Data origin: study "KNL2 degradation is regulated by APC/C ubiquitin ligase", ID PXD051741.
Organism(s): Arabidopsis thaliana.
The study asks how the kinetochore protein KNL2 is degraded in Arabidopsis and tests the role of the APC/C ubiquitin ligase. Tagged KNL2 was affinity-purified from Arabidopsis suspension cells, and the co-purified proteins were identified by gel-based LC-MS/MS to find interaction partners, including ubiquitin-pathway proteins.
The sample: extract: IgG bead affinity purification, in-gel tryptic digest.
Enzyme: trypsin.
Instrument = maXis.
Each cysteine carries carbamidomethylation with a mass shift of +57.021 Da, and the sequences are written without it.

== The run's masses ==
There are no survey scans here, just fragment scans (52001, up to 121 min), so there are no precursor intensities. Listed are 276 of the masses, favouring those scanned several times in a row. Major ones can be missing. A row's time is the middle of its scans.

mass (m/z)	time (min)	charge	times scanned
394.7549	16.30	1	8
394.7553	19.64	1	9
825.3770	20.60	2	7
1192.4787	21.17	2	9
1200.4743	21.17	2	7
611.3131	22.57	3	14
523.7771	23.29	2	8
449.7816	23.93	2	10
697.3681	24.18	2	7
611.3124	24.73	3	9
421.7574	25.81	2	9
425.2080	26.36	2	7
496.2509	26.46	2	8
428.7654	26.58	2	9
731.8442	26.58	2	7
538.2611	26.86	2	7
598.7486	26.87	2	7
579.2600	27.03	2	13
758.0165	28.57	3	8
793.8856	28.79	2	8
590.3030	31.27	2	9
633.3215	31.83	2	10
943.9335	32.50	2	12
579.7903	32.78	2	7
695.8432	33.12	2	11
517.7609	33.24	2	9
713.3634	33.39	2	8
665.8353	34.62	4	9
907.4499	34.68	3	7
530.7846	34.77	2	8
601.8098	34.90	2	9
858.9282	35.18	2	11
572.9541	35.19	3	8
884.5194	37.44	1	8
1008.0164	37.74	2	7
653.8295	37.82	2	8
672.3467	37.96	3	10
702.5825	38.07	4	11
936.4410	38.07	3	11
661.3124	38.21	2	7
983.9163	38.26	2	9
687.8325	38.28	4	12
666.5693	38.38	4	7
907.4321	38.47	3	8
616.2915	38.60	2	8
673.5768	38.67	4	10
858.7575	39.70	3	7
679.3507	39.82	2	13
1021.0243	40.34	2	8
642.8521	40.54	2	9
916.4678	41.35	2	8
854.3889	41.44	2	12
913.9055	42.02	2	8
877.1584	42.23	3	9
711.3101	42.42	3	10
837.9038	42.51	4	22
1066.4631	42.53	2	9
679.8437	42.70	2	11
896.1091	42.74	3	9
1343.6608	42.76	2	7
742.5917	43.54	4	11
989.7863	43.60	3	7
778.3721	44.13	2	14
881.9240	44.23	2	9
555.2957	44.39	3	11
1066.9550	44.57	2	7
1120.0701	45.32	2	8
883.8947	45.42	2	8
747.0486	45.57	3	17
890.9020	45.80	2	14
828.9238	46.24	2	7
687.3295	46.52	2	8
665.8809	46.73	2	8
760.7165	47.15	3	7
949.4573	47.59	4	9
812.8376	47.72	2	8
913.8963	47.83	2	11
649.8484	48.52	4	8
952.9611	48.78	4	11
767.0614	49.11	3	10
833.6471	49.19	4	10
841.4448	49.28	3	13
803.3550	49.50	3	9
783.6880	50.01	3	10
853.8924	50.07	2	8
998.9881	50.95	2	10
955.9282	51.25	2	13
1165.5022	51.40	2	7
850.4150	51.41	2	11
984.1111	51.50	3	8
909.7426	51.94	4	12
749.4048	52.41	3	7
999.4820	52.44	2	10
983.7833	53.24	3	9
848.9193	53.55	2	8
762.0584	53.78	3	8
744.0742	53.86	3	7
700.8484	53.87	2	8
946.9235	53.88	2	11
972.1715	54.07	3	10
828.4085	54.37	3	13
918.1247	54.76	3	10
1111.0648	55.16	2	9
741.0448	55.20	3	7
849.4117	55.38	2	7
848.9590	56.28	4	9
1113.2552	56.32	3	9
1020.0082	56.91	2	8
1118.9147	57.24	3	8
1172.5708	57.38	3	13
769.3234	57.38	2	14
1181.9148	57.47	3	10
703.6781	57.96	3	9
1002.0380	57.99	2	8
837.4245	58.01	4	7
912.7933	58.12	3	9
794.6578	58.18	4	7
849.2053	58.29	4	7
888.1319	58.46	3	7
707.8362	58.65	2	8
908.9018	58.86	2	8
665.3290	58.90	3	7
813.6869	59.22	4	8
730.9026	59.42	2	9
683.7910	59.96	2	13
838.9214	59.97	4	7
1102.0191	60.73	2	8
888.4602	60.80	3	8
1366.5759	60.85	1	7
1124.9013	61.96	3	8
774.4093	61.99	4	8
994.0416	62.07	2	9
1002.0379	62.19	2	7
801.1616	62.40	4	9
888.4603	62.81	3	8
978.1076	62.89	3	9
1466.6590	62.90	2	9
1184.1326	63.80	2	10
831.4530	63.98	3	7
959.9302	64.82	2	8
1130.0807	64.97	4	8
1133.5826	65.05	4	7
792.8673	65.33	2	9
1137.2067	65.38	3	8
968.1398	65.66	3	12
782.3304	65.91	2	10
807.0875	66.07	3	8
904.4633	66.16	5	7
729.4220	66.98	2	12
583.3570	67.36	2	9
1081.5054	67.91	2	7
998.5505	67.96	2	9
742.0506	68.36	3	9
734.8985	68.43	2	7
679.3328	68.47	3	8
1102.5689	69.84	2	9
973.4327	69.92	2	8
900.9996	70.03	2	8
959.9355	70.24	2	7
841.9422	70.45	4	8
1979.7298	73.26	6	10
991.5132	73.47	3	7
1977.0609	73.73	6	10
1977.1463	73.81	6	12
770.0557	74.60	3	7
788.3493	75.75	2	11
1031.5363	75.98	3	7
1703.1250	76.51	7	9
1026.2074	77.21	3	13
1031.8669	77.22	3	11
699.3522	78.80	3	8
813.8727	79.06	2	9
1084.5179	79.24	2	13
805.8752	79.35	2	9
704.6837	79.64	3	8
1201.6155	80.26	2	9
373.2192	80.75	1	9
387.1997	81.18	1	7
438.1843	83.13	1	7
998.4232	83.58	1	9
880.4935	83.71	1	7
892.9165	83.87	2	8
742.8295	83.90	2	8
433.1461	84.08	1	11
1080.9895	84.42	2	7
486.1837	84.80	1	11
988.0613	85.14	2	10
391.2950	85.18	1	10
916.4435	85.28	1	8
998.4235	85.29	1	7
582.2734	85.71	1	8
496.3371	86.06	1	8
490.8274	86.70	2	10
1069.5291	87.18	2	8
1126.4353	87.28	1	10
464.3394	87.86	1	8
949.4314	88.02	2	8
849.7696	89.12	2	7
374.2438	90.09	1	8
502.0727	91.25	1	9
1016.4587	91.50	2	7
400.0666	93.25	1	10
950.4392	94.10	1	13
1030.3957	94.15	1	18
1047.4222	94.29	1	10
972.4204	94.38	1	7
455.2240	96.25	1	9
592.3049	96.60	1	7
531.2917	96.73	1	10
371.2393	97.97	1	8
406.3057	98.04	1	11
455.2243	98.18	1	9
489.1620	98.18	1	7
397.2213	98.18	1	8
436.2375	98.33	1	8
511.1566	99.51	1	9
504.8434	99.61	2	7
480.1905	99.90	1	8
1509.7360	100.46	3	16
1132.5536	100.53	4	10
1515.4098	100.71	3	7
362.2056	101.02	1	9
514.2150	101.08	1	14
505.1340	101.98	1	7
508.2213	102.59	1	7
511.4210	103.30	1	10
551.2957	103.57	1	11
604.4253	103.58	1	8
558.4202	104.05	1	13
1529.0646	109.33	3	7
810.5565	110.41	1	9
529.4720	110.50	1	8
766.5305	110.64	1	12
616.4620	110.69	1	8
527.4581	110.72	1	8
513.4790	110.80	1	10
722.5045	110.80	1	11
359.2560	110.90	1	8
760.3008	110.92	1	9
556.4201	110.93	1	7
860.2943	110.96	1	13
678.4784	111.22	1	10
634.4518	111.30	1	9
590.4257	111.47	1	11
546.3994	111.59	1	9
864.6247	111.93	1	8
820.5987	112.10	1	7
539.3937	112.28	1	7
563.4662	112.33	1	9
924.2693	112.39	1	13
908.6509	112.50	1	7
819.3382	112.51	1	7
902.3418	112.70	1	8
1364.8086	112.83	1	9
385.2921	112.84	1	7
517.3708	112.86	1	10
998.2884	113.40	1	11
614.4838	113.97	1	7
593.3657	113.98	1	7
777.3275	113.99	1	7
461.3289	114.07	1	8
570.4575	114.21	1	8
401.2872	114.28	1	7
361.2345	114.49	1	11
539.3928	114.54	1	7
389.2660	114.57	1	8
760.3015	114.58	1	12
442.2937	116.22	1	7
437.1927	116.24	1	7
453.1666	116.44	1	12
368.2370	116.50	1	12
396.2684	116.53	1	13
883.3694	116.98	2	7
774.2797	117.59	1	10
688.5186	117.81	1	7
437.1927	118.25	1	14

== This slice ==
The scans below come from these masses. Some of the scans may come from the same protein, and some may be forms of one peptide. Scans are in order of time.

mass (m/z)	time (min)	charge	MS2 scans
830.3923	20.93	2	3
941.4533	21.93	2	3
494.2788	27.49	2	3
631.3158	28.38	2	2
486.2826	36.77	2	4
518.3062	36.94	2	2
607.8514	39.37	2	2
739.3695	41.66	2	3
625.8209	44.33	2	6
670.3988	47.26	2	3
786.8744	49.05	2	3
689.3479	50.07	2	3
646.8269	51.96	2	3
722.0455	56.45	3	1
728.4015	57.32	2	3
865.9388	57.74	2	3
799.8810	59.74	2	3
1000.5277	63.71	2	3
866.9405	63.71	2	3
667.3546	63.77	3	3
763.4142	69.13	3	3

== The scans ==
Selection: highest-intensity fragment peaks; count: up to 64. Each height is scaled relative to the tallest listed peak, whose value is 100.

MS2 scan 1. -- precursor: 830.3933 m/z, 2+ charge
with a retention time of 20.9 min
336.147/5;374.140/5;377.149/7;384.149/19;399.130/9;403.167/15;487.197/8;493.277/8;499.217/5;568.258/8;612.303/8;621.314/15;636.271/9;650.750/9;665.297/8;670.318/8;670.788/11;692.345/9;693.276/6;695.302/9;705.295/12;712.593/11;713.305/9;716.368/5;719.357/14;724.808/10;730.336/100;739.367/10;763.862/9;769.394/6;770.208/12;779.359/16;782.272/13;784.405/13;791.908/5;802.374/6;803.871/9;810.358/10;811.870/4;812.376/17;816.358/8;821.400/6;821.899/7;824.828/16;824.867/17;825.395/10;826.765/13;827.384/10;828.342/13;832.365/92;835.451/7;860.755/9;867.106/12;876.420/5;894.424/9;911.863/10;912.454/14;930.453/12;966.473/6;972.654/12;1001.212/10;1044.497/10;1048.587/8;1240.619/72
Best hit: SGSSTPVNTVPENDGAK 90%
Protein: Calcium-dependent lipid-binding protein (CLB, Q9LEX1)
Labelled peaks: 730.34 (b8) | 1240.62 (y12) | 812.38 (y8-NH3) | 912.45 (b10-H2O) | 930.45 (b10) | 1044.50 (y10) | 713.31 (b8-NH3) | 612.30 (y12-NH3++) | 821.90 (prec-H2O++ 13C) | 821.40 (prec-H2O++) | 499.22 (b6-H2O)

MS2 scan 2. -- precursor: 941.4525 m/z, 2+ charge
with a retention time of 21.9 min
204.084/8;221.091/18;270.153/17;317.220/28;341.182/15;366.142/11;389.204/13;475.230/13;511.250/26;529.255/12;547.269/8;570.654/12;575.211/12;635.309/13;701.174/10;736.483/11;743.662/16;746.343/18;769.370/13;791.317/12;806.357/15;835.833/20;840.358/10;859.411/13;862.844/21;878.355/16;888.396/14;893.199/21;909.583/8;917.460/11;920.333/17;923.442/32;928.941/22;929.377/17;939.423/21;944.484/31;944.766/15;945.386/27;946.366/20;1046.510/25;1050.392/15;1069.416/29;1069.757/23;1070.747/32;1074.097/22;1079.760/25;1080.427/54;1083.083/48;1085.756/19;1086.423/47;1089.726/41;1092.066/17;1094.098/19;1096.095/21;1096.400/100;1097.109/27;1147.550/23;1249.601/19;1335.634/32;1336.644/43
Best hit: STVTSASTTENNDGTVAVK 90%
Protein: Plant UBX domain-containing protein 11 (PUX11, Q9ZW74)
Labelled peaks: 1336.64 (y13 13C) | 1335.63 (y13) | 317.22 (y3) | 1046.51 (y10) | 1147.55 (y11) | 389.20 (b4) | 529.26 (b6-H2O) | 917.46 (y9) | 547.27 (b6)

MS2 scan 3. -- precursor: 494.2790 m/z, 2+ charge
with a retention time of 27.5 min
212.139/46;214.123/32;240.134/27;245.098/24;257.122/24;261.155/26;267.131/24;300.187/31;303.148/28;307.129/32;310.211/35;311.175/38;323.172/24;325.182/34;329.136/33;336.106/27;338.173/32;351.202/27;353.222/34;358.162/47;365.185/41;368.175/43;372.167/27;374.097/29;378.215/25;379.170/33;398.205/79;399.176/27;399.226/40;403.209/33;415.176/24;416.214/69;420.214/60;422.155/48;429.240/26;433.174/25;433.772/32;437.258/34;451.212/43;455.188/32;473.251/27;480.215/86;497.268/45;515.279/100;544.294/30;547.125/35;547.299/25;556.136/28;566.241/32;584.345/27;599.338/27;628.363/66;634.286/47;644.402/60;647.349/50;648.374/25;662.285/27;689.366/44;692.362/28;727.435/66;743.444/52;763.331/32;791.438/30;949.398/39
Best hit: VPVLVDAM(ox)K 90%
Protein: Pentatricopeptide repeat-containing protein At1g02370, mitochondrial (At1g02370, Q9FZ24)
Labelled peaks: 515.28 (y5-CH4SO) | 480.22 (y4) | 416.21 (y4-CH4SO) | 628.36 (y6-CH4SO) | 727.44 (y7-CH4SO) | 365.19 (y3) | 338.17 (y6-NH3++) | 791.44 (y7) | 692.36 (y6)

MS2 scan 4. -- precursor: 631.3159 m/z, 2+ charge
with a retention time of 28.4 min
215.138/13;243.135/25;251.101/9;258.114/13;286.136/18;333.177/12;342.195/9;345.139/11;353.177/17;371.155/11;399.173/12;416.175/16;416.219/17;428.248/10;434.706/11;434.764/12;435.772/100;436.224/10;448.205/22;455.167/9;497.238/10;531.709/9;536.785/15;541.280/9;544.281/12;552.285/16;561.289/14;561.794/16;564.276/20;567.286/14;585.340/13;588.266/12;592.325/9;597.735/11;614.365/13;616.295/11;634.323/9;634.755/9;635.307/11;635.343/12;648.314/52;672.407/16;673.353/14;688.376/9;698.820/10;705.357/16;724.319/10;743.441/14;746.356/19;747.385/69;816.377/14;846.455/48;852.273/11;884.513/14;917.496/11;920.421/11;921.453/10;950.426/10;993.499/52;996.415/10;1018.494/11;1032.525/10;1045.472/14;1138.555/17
Best hit: AGTDAVVSIDDAK 99%
Protein: AAA-type ATPase family protein (At1g24290, O48696)
Labelled peaks: 747.39 (y7) | 648.31 (y6) | 846.46 (y8) | 448.21 (y4) | 416.18 (b5) | 561.29 (y5) | 567.29 (y11++) | 333.18 (y3) | 917.50 (y9) | 345.14 (b4) | 497.24 (b6-H2O) | 1032.53 (y10)

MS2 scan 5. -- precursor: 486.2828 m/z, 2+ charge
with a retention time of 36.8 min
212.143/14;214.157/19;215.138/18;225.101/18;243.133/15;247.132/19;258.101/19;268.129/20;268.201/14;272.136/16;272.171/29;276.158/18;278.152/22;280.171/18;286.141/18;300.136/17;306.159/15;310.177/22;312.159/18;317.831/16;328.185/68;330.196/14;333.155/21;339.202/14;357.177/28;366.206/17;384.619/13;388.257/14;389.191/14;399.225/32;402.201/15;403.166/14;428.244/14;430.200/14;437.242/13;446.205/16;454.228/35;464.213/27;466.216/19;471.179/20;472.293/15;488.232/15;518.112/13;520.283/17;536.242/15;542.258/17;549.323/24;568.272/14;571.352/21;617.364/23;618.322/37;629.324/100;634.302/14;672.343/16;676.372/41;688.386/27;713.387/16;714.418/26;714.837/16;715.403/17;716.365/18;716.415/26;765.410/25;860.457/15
Best hit: VPVLVDAMK 90%
Protein: Pentatricopeptide repeat-containing protein At1g02370, mitochondrial (At1g02370, Q9FZ24)
Labelled peaks: 676.37 (y6) | 464.21 (y4) | 278.15 (y2) | 446.21 (y4-H2O) | 428.24 (y8-NH3++) | 268.20 (a3)

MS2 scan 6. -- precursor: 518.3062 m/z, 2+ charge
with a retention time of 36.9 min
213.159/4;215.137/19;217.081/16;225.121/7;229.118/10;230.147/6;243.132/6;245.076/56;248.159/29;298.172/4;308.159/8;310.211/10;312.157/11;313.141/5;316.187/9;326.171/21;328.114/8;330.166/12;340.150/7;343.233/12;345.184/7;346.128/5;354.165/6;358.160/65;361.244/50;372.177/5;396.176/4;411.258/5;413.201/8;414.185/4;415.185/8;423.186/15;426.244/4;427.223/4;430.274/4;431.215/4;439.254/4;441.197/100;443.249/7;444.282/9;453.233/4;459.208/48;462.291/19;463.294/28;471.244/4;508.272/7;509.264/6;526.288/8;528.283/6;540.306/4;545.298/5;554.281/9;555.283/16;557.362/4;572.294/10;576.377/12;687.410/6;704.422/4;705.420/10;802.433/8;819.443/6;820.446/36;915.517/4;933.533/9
Best hit: no reliable match

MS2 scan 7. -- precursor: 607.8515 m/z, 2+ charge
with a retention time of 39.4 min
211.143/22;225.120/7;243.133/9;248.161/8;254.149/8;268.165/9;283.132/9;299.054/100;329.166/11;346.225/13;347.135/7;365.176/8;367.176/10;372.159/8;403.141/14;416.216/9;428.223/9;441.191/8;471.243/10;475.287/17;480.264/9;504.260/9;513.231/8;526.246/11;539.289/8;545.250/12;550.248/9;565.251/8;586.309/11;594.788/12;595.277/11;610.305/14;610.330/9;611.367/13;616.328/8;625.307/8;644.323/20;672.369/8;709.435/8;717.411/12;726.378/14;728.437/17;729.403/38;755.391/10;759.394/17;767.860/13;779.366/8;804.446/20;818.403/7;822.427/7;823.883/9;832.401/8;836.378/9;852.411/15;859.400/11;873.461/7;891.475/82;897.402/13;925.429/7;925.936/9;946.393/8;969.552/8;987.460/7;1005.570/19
Best hit: LPLSSLEAGVTK 99%
Protein: Calcium-dependent lipid-binding protein (CLB, Q9LEX1)
Labelled peaks: 891.48 (y9) | 211.14 (b2) | 804.45 (y8) | 475.29 (y5) | 611.37 (b6) | 717.41 (y7) | 586.31 (y6-H2O) | 248.16 (y2) | 873.46 (y9-H2O)

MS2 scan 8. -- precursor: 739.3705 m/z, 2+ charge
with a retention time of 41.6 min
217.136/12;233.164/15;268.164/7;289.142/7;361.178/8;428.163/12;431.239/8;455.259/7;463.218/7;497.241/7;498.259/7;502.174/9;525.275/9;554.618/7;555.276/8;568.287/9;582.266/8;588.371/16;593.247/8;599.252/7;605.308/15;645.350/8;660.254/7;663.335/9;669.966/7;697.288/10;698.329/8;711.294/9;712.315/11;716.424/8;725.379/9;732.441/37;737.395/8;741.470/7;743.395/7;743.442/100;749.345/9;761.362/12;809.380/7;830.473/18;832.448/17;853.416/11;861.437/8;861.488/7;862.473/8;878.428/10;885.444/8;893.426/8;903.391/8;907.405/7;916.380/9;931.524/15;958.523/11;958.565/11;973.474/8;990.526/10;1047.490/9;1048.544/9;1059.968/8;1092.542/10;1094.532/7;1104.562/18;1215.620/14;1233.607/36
Best hit: MLEGGEEPLYIAR 90%
Protein: AAA-type ATPase family protein (At1g24290, O48696)
Labelled peaks: 732.44 (y6) | 1233.61 (y11) | 1104.56 (y10) | 1215.62 (y11-H2O) | 217.14 (a2) | 990.53 (y8) | 431.24 (y7++) | 861.49 (y7) | 599.25 (b6-H2O)

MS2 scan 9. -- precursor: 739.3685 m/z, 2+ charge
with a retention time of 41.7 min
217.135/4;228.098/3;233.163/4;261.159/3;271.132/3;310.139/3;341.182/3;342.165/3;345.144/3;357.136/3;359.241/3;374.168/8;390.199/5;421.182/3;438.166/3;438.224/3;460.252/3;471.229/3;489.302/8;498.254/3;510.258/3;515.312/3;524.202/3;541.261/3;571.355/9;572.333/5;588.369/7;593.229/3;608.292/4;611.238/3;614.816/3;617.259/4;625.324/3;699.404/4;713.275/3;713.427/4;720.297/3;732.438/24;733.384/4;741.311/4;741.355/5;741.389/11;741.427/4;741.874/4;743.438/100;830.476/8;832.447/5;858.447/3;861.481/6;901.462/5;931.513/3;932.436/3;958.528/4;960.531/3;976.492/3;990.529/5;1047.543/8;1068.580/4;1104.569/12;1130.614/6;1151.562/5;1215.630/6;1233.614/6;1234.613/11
Same precursor as scan 8 and at about the same time. Recurring here: scan 8's y6, y7, y8, y10 and y11.
Best hit: MLEGGEEPLYIAR 99%
Protein: AAA-type ATPase family protein (At1g24290, O48696)
Labelled peaks: 732.44 (y6) | 1104.57 (y10) | 374.17 (b3) | 1047.54 (y9) | 861.48 (y7) | 1233.61 (y11) | 990.53 (y8) | 217.14 (a2) | 608.29 (y11-H2O++) | 617.26 (b6) | 359.24 (y3)
Likely also present: ASSVAQVVTSLQER (2+, m/z 737.90): 733.38 (y6) | 832.45 (y7) | 931.51 (y8) | 1130.61 (y10)

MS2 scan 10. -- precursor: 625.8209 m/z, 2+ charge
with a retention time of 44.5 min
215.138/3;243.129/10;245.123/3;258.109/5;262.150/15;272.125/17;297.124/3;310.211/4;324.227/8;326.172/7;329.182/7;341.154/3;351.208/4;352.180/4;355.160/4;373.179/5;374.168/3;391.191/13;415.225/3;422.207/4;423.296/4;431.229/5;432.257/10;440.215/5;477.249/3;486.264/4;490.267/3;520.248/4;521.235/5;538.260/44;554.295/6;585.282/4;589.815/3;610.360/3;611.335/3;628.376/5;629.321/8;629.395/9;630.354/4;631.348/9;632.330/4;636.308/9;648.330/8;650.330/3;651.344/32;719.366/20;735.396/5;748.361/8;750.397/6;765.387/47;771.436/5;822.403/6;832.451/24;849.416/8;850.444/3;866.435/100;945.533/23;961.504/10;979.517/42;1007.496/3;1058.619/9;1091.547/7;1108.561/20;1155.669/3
Best hit: AAELTNLFESR 99%
Protein: ATP synthase subunit alpha, mitochondrial (ATPA, P92549)
Labelled peaks: 866.44 (y7) | 765.39 (y6) | 538.26 (y4) | 979.52 (y8) | 651.34 (y5) | 1108.56 (y9) | 272.13 (b3) | 262.15 (y2) | 391.19 (y3) | 961.50 (y8-H2O) | 849.42 (y7-NH3) | 748.36 (y6-NH3) | 326.17 (y5++) | 329.18 (internal-LTN) | 521.24 (y4-NH3) | 373.18 (y3-H2O) | 520.25 (y4-H2O) | 374.17 (y3-NH3) | 215.14 (internal-LT) | 490.27 (y8++) | 245.12 (y2-NH3)

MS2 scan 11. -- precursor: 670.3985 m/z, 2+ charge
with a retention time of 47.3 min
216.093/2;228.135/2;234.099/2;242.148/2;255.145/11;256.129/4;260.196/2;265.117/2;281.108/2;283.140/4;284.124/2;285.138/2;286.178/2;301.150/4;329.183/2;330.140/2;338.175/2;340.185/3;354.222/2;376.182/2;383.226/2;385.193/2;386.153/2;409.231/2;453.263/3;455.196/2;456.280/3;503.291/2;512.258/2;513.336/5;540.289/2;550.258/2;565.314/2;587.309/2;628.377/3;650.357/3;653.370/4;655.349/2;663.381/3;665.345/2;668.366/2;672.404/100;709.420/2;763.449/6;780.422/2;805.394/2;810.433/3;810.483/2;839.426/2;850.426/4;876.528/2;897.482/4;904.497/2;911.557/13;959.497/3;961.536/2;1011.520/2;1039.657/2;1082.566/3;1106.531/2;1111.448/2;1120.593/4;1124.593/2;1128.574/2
Best hit: NSVKPELLQALK 40%
Protein: ATP synthase subunit alpha, mitochondrial (ATPA, P92549), if the peptide is right
Labelled peaks: 911.56 (y8) | 283.14 (b3-H2O) | 301.15 (b3) | 456.28 (y8++) | 260.20 (y2) | 655.35 (b6) | 1039.66 (y9) | 284.12 (b3-NH3)

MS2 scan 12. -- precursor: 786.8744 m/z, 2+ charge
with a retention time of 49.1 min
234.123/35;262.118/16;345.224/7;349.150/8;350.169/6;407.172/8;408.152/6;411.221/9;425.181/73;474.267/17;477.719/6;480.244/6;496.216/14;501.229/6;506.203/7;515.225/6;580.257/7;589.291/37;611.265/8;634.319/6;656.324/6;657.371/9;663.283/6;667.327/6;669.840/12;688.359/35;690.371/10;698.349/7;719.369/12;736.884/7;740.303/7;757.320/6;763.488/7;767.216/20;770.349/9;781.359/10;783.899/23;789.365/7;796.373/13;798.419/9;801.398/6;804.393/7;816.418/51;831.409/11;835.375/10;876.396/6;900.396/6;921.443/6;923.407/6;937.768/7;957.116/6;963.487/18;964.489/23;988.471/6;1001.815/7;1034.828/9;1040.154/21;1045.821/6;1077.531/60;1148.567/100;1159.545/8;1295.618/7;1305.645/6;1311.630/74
Best hit: NFYANFQVDEIGR 99%
Protein: ATP synthase subunit alpha, mitochondrial (ATPA, P92549)
Labelled peaks: 1148.57 (y10) | 1311.63 (y11) | 425.18 (b3) | 1077.53 (y9) | 816.42 (y7) | 589.29 (y5) | 688.36 (y6) | 234.12 (a2) | 963.49 (y8) | 474.27 (y4) | 262.12 (b2) | 496.22 (b4) | 349.15 (internal-YAN) | 407.17 (b3-H2O) | 740.30 (b6-NH3) | 345.22 (y3) | 656.32 (y11++) | 408.15 (b3-NH3)

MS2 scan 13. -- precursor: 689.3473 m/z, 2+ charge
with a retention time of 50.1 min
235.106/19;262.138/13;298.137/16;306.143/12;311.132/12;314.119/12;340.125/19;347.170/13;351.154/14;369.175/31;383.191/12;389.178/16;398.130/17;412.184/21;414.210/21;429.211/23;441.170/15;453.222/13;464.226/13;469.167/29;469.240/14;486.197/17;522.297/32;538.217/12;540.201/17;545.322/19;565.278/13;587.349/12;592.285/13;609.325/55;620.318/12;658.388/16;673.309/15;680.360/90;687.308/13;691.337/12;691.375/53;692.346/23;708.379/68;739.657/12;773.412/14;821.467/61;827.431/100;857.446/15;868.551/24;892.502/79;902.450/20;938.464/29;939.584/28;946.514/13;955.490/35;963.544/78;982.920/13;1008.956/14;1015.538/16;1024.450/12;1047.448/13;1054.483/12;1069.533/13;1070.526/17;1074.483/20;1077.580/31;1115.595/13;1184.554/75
Best hit: GGDANAAIYWLAR 99%
Protein: AAA-type ATPase family protein (At1g24290, O48696)
Labelled peaks: 892.50 (y7) | 963.54 (y8) | 708.38 (y5) | 821.47 (y6) | 1077.58 (y9) | 469.17 (b6-NH3) | 545.32 (y4) | 398.13 (b5-NH3) | 486.20 (b6) | 540.20 (b7-NH3) | 946.51 (y8-NH3)

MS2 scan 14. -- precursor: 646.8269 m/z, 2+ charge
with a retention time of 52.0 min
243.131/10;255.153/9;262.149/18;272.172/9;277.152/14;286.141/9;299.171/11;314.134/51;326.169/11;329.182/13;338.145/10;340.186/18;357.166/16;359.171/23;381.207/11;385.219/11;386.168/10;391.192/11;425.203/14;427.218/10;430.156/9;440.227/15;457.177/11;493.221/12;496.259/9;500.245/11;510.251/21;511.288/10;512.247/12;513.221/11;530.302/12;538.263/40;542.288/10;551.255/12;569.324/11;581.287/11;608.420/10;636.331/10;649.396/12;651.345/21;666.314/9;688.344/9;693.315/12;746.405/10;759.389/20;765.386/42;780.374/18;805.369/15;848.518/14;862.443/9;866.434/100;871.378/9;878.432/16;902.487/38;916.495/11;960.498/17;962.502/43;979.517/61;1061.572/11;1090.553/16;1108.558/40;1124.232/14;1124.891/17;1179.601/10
Compared with scan 10, the neutral mass is about 42.01 Da heavier. Shared peaks include scan 10's y2, y3, y4, y5, y6, y7, y8 and y9. Shifted by that mass: scan 10's b3 to 314.13.
Best hit: (ac)-AAELTNLFESR 85%
Protein: ATP synthase subunit alpha, mitochondrial (ATPA, P92549)
Labelled peaks: 866.43 (y7) | 979.52 (y8) | 314.13 (b3) | 765.39 (y6) | 1108.56 (y9) | 538.26 (y4) | 651.35 (y5) | 510.25 (b5-H2O) | 262.15 (y2) | 1090.55 (y9-H2O) | 425.20 (y7-NH3++) | 329.18 (internal-LTN) | 391.19 (y3) | 427.22 (b4) | 1179.60 (y10) | 243.13 (internal-EL) | 286.14 (a3)

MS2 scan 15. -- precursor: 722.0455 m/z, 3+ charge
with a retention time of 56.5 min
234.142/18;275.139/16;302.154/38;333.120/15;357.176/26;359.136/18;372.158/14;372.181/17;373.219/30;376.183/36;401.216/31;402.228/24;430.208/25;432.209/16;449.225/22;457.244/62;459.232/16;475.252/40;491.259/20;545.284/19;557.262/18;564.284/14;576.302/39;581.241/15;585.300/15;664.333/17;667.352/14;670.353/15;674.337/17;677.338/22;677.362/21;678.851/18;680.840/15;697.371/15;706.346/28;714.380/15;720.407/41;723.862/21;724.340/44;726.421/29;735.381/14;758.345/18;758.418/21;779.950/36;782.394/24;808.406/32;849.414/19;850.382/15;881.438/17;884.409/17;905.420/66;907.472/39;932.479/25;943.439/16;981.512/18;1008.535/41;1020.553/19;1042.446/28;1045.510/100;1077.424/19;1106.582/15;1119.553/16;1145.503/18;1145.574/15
Best hit: ARPEVNNLSYLVMLQAMSK 90%
Protein: Pentatricopeptide repeat-containing protein At1g02370, mitochondrial (At1g02370, Q9FZ24)
Labelled peaks: 907.47 (y8) | 808.41 (y7) | 677.36 (y6) | 491.26 (b9++) | 1020.55 (y9) | 981.51 (b9) | 234.14 (y2) | 670.35 (b12-NH3++) | 667.35 (b6) | 564.28 (y5) | 735.38 (b13-H2O++)

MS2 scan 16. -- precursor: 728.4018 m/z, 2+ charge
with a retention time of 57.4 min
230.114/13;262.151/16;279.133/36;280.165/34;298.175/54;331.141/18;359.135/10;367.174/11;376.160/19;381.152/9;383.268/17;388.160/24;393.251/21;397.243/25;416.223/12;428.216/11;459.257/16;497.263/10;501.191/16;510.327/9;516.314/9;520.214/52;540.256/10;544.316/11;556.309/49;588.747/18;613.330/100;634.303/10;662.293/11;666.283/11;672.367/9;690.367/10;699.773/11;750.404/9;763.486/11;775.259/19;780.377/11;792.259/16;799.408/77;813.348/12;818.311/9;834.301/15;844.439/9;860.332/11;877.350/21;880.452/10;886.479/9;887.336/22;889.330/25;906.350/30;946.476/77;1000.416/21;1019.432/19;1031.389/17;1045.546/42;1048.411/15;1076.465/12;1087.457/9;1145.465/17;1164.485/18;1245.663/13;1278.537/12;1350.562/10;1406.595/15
Best hit: LPSIVFWGPPGTGK 99%
Protein: AAA-type ATPase family protein (At1g24290, O48696)
Labelled peaks: 613.33 (y7) | 799.41 (y8) | 946.48 (y9) | 298.18 (b3) | 556.31 (y6) | 1045.55 (y10) | 280.17 (b3-H2O) | 397.24 (internal-PSIV) | 393.25 (b4-H2O) | 459.26 (y5) | 1245.66 (y12) | 544.32 (internal-PSIVF) | 510.33 (b5)

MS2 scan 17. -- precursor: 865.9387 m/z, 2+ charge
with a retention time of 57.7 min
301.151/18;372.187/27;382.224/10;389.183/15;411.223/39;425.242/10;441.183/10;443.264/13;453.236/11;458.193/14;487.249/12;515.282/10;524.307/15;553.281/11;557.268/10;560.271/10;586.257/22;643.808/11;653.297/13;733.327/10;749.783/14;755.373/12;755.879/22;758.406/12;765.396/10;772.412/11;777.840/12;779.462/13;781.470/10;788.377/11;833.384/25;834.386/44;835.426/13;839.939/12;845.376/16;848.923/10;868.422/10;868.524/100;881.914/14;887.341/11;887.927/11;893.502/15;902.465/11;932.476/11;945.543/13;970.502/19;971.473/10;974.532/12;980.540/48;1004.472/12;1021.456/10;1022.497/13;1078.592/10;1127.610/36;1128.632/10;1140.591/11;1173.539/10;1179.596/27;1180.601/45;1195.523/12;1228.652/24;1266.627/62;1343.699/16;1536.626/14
Best hit: TTWNTFSNLAAIYTK 99%
Protein: Pentatricopeptide repeat-containing protein At1g02370, mitochondrial (At1g02370, Q9FZ24)
Labelled peaks: 980.54 (y9) | 411.22 (y3) | 1127.61 (y10) | 1228.65 (y11) | 586.26 (b5-H2O) | 755.88 (y13-H2O++) | 893.50 (y8) | 389.18 (b3) | 524.31 (y4) | 779.46 (y7) | 733.33 (b6-H2O)

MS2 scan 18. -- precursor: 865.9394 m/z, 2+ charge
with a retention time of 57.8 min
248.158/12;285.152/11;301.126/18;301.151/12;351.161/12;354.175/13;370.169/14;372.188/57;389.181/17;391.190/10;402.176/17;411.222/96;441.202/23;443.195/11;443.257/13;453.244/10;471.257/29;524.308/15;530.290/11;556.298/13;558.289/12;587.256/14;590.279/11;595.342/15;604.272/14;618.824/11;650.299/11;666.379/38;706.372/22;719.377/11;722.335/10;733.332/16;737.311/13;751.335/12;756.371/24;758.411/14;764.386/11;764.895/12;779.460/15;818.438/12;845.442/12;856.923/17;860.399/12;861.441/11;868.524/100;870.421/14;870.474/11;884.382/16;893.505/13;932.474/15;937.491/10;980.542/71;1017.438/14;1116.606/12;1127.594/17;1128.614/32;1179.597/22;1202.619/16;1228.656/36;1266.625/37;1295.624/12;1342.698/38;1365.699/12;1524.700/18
The same precursor as scan 17 and at about the same time. Shared peaks include that scan's b3, y3, y4, y7, y8, y9, y10 and y11.
Best hit: TTWNTFSNLAAIYTK 99%
Protein: Pentatricopeptide repeat-containing protein At1g02370, mitochondrial (At1g02370, Q9FZ24)
Labelled peaks: 411.22 (y3) | 980.54 (y9) | 1342.70 (y12) | 666.38 (y6) | 1228.66 (y11) | 756.37 (y13-NH3++) | 1127.59 (y10) | 856.92 (prec-H2O++) | 389.18 (b3) | 402.18 (internal-TWN) | 733.33 (b6-H2O) | 595.34 (y5) | 779.46 (y7) | 524.31 (y4) | 604.27 (b5) | 893.51 (y8) | 751.34 (b6) | 764.90 (y13++) | 248.16 (y2)

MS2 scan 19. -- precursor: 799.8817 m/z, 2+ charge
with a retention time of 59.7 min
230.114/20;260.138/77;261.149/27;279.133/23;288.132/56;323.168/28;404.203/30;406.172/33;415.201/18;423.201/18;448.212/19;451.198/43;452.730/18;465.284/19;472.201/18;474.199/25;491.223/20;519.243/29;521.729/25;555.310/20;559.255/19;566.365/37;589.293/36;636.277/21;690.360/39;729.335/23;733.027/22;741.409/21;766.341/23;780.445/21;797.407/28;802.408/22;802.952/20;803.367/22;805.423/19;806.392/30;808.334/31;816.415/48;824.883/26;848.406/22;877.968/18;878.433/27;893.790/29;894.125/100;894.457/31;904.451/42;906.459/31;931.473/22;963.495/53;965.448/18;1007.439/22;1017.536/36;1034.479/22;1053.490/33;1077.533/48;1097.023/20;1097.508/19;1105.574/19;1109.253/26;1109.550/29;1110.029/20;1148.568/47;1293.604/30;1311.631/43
Against scan 12, this peptide measures about 26.01 Da heavier. Recurring here: scan 12's y5, y7, y8, y9, y10 and y11. Shifted by that mass: scan 12's b2 to 288.13, b3 to 451.20.
Best hit: (+26)-NFYANFQVDEIGR 85%
Protein: ATP synthase subunit alpha, mitochondrial (ATPA, P92549)
Labelled peaks: 260.14 (a2) | 288.13 (b2) | 963.50 (y8) | 816.42 (y7) | 1077.53 (y9) | 1148.57 (y10) | 1311.63 (y11) | 451.20 (b3) | 589.29 (y5) | 1293.60 (y11-H2O) | 636.28 (b5) | 472.20 (internal-QVDE) | 423.20 (a3)

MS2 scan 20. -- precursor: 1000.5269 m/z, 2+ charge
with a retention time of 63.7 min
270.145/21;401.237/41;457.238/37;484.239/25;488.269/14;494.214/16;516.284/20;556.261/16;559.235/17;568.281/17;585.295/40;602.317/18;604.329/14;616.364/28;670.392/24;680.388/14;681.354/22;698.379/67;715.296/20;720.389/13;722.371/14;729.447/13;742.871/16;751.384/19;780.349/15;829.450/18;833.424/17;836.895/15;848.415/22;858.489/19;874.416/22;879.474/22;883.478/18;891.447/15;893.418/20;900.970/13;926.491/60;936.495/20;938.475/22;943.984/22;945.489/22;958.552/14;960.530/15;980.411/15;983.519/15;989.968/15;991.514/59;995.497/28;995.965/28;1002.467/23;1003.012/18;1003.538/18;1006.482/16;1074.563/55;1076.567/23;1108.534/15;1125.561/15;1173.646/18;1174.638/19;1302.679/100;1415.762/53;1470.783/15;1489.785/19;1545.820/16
Best hit: LSQQQIEVSEEIQDLLK 99%
Protein: Pentatricopeptide repeat-containing protein At1g02370, mitochondrial (At1g02370, Q9FZ24)
Labelled peaks: 1302.68 (y11) | 698.38 (b6) | 926.49 (b8) | 991.51 (prec-H2O++) | 1074.56 (y9) | 1415.76 (y12) | 585.30 (b5) | 457.24 (b4) | 616.36 (y5) | 681.35 (b6-NH3) | 943.98 (y16++) | 858.49 (y7) | 729.45 (y6)

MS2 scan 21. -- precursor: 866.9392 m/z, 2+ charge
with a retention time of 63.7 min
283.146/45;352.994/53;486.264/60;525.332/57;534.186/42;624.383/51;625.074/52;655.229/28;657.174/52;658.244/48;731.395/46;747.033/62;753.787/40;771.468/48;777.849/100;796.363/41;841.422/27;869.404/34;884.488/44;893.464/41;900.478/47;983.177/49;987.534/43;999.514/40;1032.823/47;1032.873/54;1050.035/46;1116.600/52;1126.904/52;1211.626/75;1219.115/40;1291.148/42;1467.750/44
Best hit: VGSELMESEIQELLR 90%
Protein: Calcium-dependent protein kinase 12 (CPK12, Q42396)
Labelled peaks: 486.26 (b5) | 1116.60 (y9) | 771.47 (y6) | 987.53 (y8)

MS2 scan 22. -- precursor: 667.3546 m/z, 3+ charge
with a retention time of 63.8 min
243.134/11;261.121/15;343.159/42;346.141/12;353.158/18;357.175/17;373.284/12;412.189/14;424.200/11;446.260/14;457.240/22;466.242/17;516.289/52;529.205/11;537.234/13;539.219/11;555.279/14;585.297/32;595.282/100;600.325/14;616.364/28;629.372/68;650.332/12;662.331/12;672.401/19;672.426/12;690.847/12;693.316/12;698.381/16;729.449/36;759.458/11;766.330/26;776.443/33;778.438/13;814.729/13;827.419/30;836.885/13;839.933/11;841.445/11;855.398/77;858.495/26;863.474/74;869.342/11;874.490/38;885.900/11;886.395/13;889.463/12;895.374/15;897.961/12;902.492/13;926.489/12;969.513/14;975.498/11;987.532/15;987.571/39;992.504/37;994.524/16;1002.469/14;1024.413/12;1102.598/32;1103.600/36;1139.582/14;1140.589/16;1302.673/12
Same neutral mass as scan 20, in a different charge state and at about the same time. The peaks in common include scan 20's b4, b5, b6, b8, y5, y6, y7 and y11.
Best hit: LSQQQIEVSEEIQDLLK 99%
Protein: Pentatricopeptide repeat-containing protein At1g02370, mitochondrial (At1g02370, Q9FZ24)
Labelled peaks: 729.45 (y6) | 585.30 (b5) | 827.42 (b7) | 616.36 (y5) | 858.50 (y7) | 457.24 (b4) | 698.38 (b6) | 987.53 (y8) | 969.51 (y8-H2O) | 373.28 (y3) | 1302.67 (y11) | 926.49 (b8)

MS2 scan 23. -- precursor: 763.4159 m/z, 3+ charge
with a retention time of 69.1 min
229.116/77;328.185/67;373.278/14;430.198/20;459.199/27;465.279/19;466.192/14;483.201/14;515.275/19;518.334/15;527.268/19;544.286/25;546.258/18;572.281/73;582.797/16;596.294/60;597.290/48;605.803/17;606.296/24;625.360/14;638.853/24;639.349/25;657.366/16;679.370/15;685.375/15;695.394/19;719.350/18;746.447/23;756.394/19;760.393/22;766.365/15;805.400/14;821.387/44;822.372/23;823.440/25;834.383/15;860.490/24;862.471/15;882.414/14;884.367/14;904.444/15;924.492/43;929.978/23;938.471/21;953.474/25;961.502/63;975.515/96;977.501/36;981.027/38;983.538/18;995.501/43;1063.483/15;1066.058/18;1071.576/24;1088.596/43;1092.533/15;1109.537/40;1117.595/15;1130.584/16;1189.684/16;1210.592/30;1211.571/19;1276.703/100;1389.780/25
Best hit: DLVLGCGALLPLLNQLNEHAK 90%
Protein: Importin subunit alpha-1 (IMPA1, Q96321)
Labelled peaks: 1276.70 (y11) | 229.12 (b2) | 328.19 (b3) | 924.49 (y17++) | 981.03 (y18++) | 1389.78 (y12) | 953.47 (y8) | 639.35 (y11++ 13C) | 1071.58 (b20++) | 638.85 (y11++) | 695.39 (y12++)

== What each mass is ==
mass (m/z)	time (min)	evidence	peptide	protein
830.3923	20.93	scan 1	SGSSTPVNTVPENDGAK	CLB
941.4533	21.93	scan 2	STVTSASTTENNDGTVAVK	PUX11
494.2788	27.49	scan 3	VPVLVDAM(ox)K	At1g02370
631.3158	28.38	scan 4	AGTDAVVSIDDAK	AAA-type ATPase family protein (O48696)
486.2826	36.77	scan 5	VPVLVDAMK	At1g02370
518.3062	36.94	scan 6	unassigned	-
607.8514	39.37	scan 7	LPLSSLEAGVTK	CLB
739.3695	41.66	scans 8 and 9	MLEGGEEPLYIAR	AAA-type ATPase family protein (O48696)
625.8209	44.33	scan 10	AAELTNLFESR	ATPA
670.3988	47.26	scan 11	NSVKPELLQALK (only a guess)	ATPA, if the peptide is right
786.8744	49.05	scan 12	NFYANFQVDEIGR	ATPA
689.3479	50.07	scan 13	GGDANAAIYWLAR	AAA-type ATPase family protein (O48696)
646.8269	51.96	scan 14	(ac)-AAELTNLFESR	ATPA
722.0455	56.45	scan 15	ARPEVNNLSYLVMLQAMSK	At1g02370
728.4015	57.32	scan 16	LPSIVFWGPPGTGK	AAA-type ATPase family protein (O48696)
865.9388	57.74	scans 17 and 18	TTWNTFSNLAAIYTK	At1g02370
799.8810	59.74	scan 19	(+26)-NFYANFQVDEIGR	ATPA
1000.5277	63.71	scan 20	LSQQQIEVSEEIQDLLK	At1g02370
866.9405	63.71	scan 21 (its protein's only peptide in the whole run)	VGSELMESEIQELLR	CPK12 (rests on one peptide)
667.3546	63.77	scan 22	LSQQQIEVSEEIQDLLK	At1g02370
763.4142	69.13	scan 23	DLVLGCGALLPLLNQLNEHAK	IMPA1

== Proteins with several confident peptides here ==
- Scans 1 and 7: 2 peptides of Calcium-dependent lipid-binding protein (CLB, Q9LEX1). These scans cover residues 347-358 and 492-508 of its 510 residues.
- Scans 3, 5, 15, 17, 18, 20 and 22: 4 peptides of Pentatricopeptide repeat-containing protein At1g02370, mitochondrial (At1g02370, Q9FZ24). These scans cover residues 226-234, 276-290, 342-360 and 517-533 of its 537 residues.
- Scans 4, 8, 9, 13 and 16: 4 peptides of AAA-type ATPase family protein (At1g24290, O48696). These scans cover residues 137-150, 317-329 and 359-384 of its 525 residues.
- Scans 10, 12, 14 and 19: 2 peptides of ATP synthase subunit alpha, mitochondrial (ATPA, P92549). These scans cover residues 7-17 and 20-32 of its 507 residues. Scan 11 may belong here too.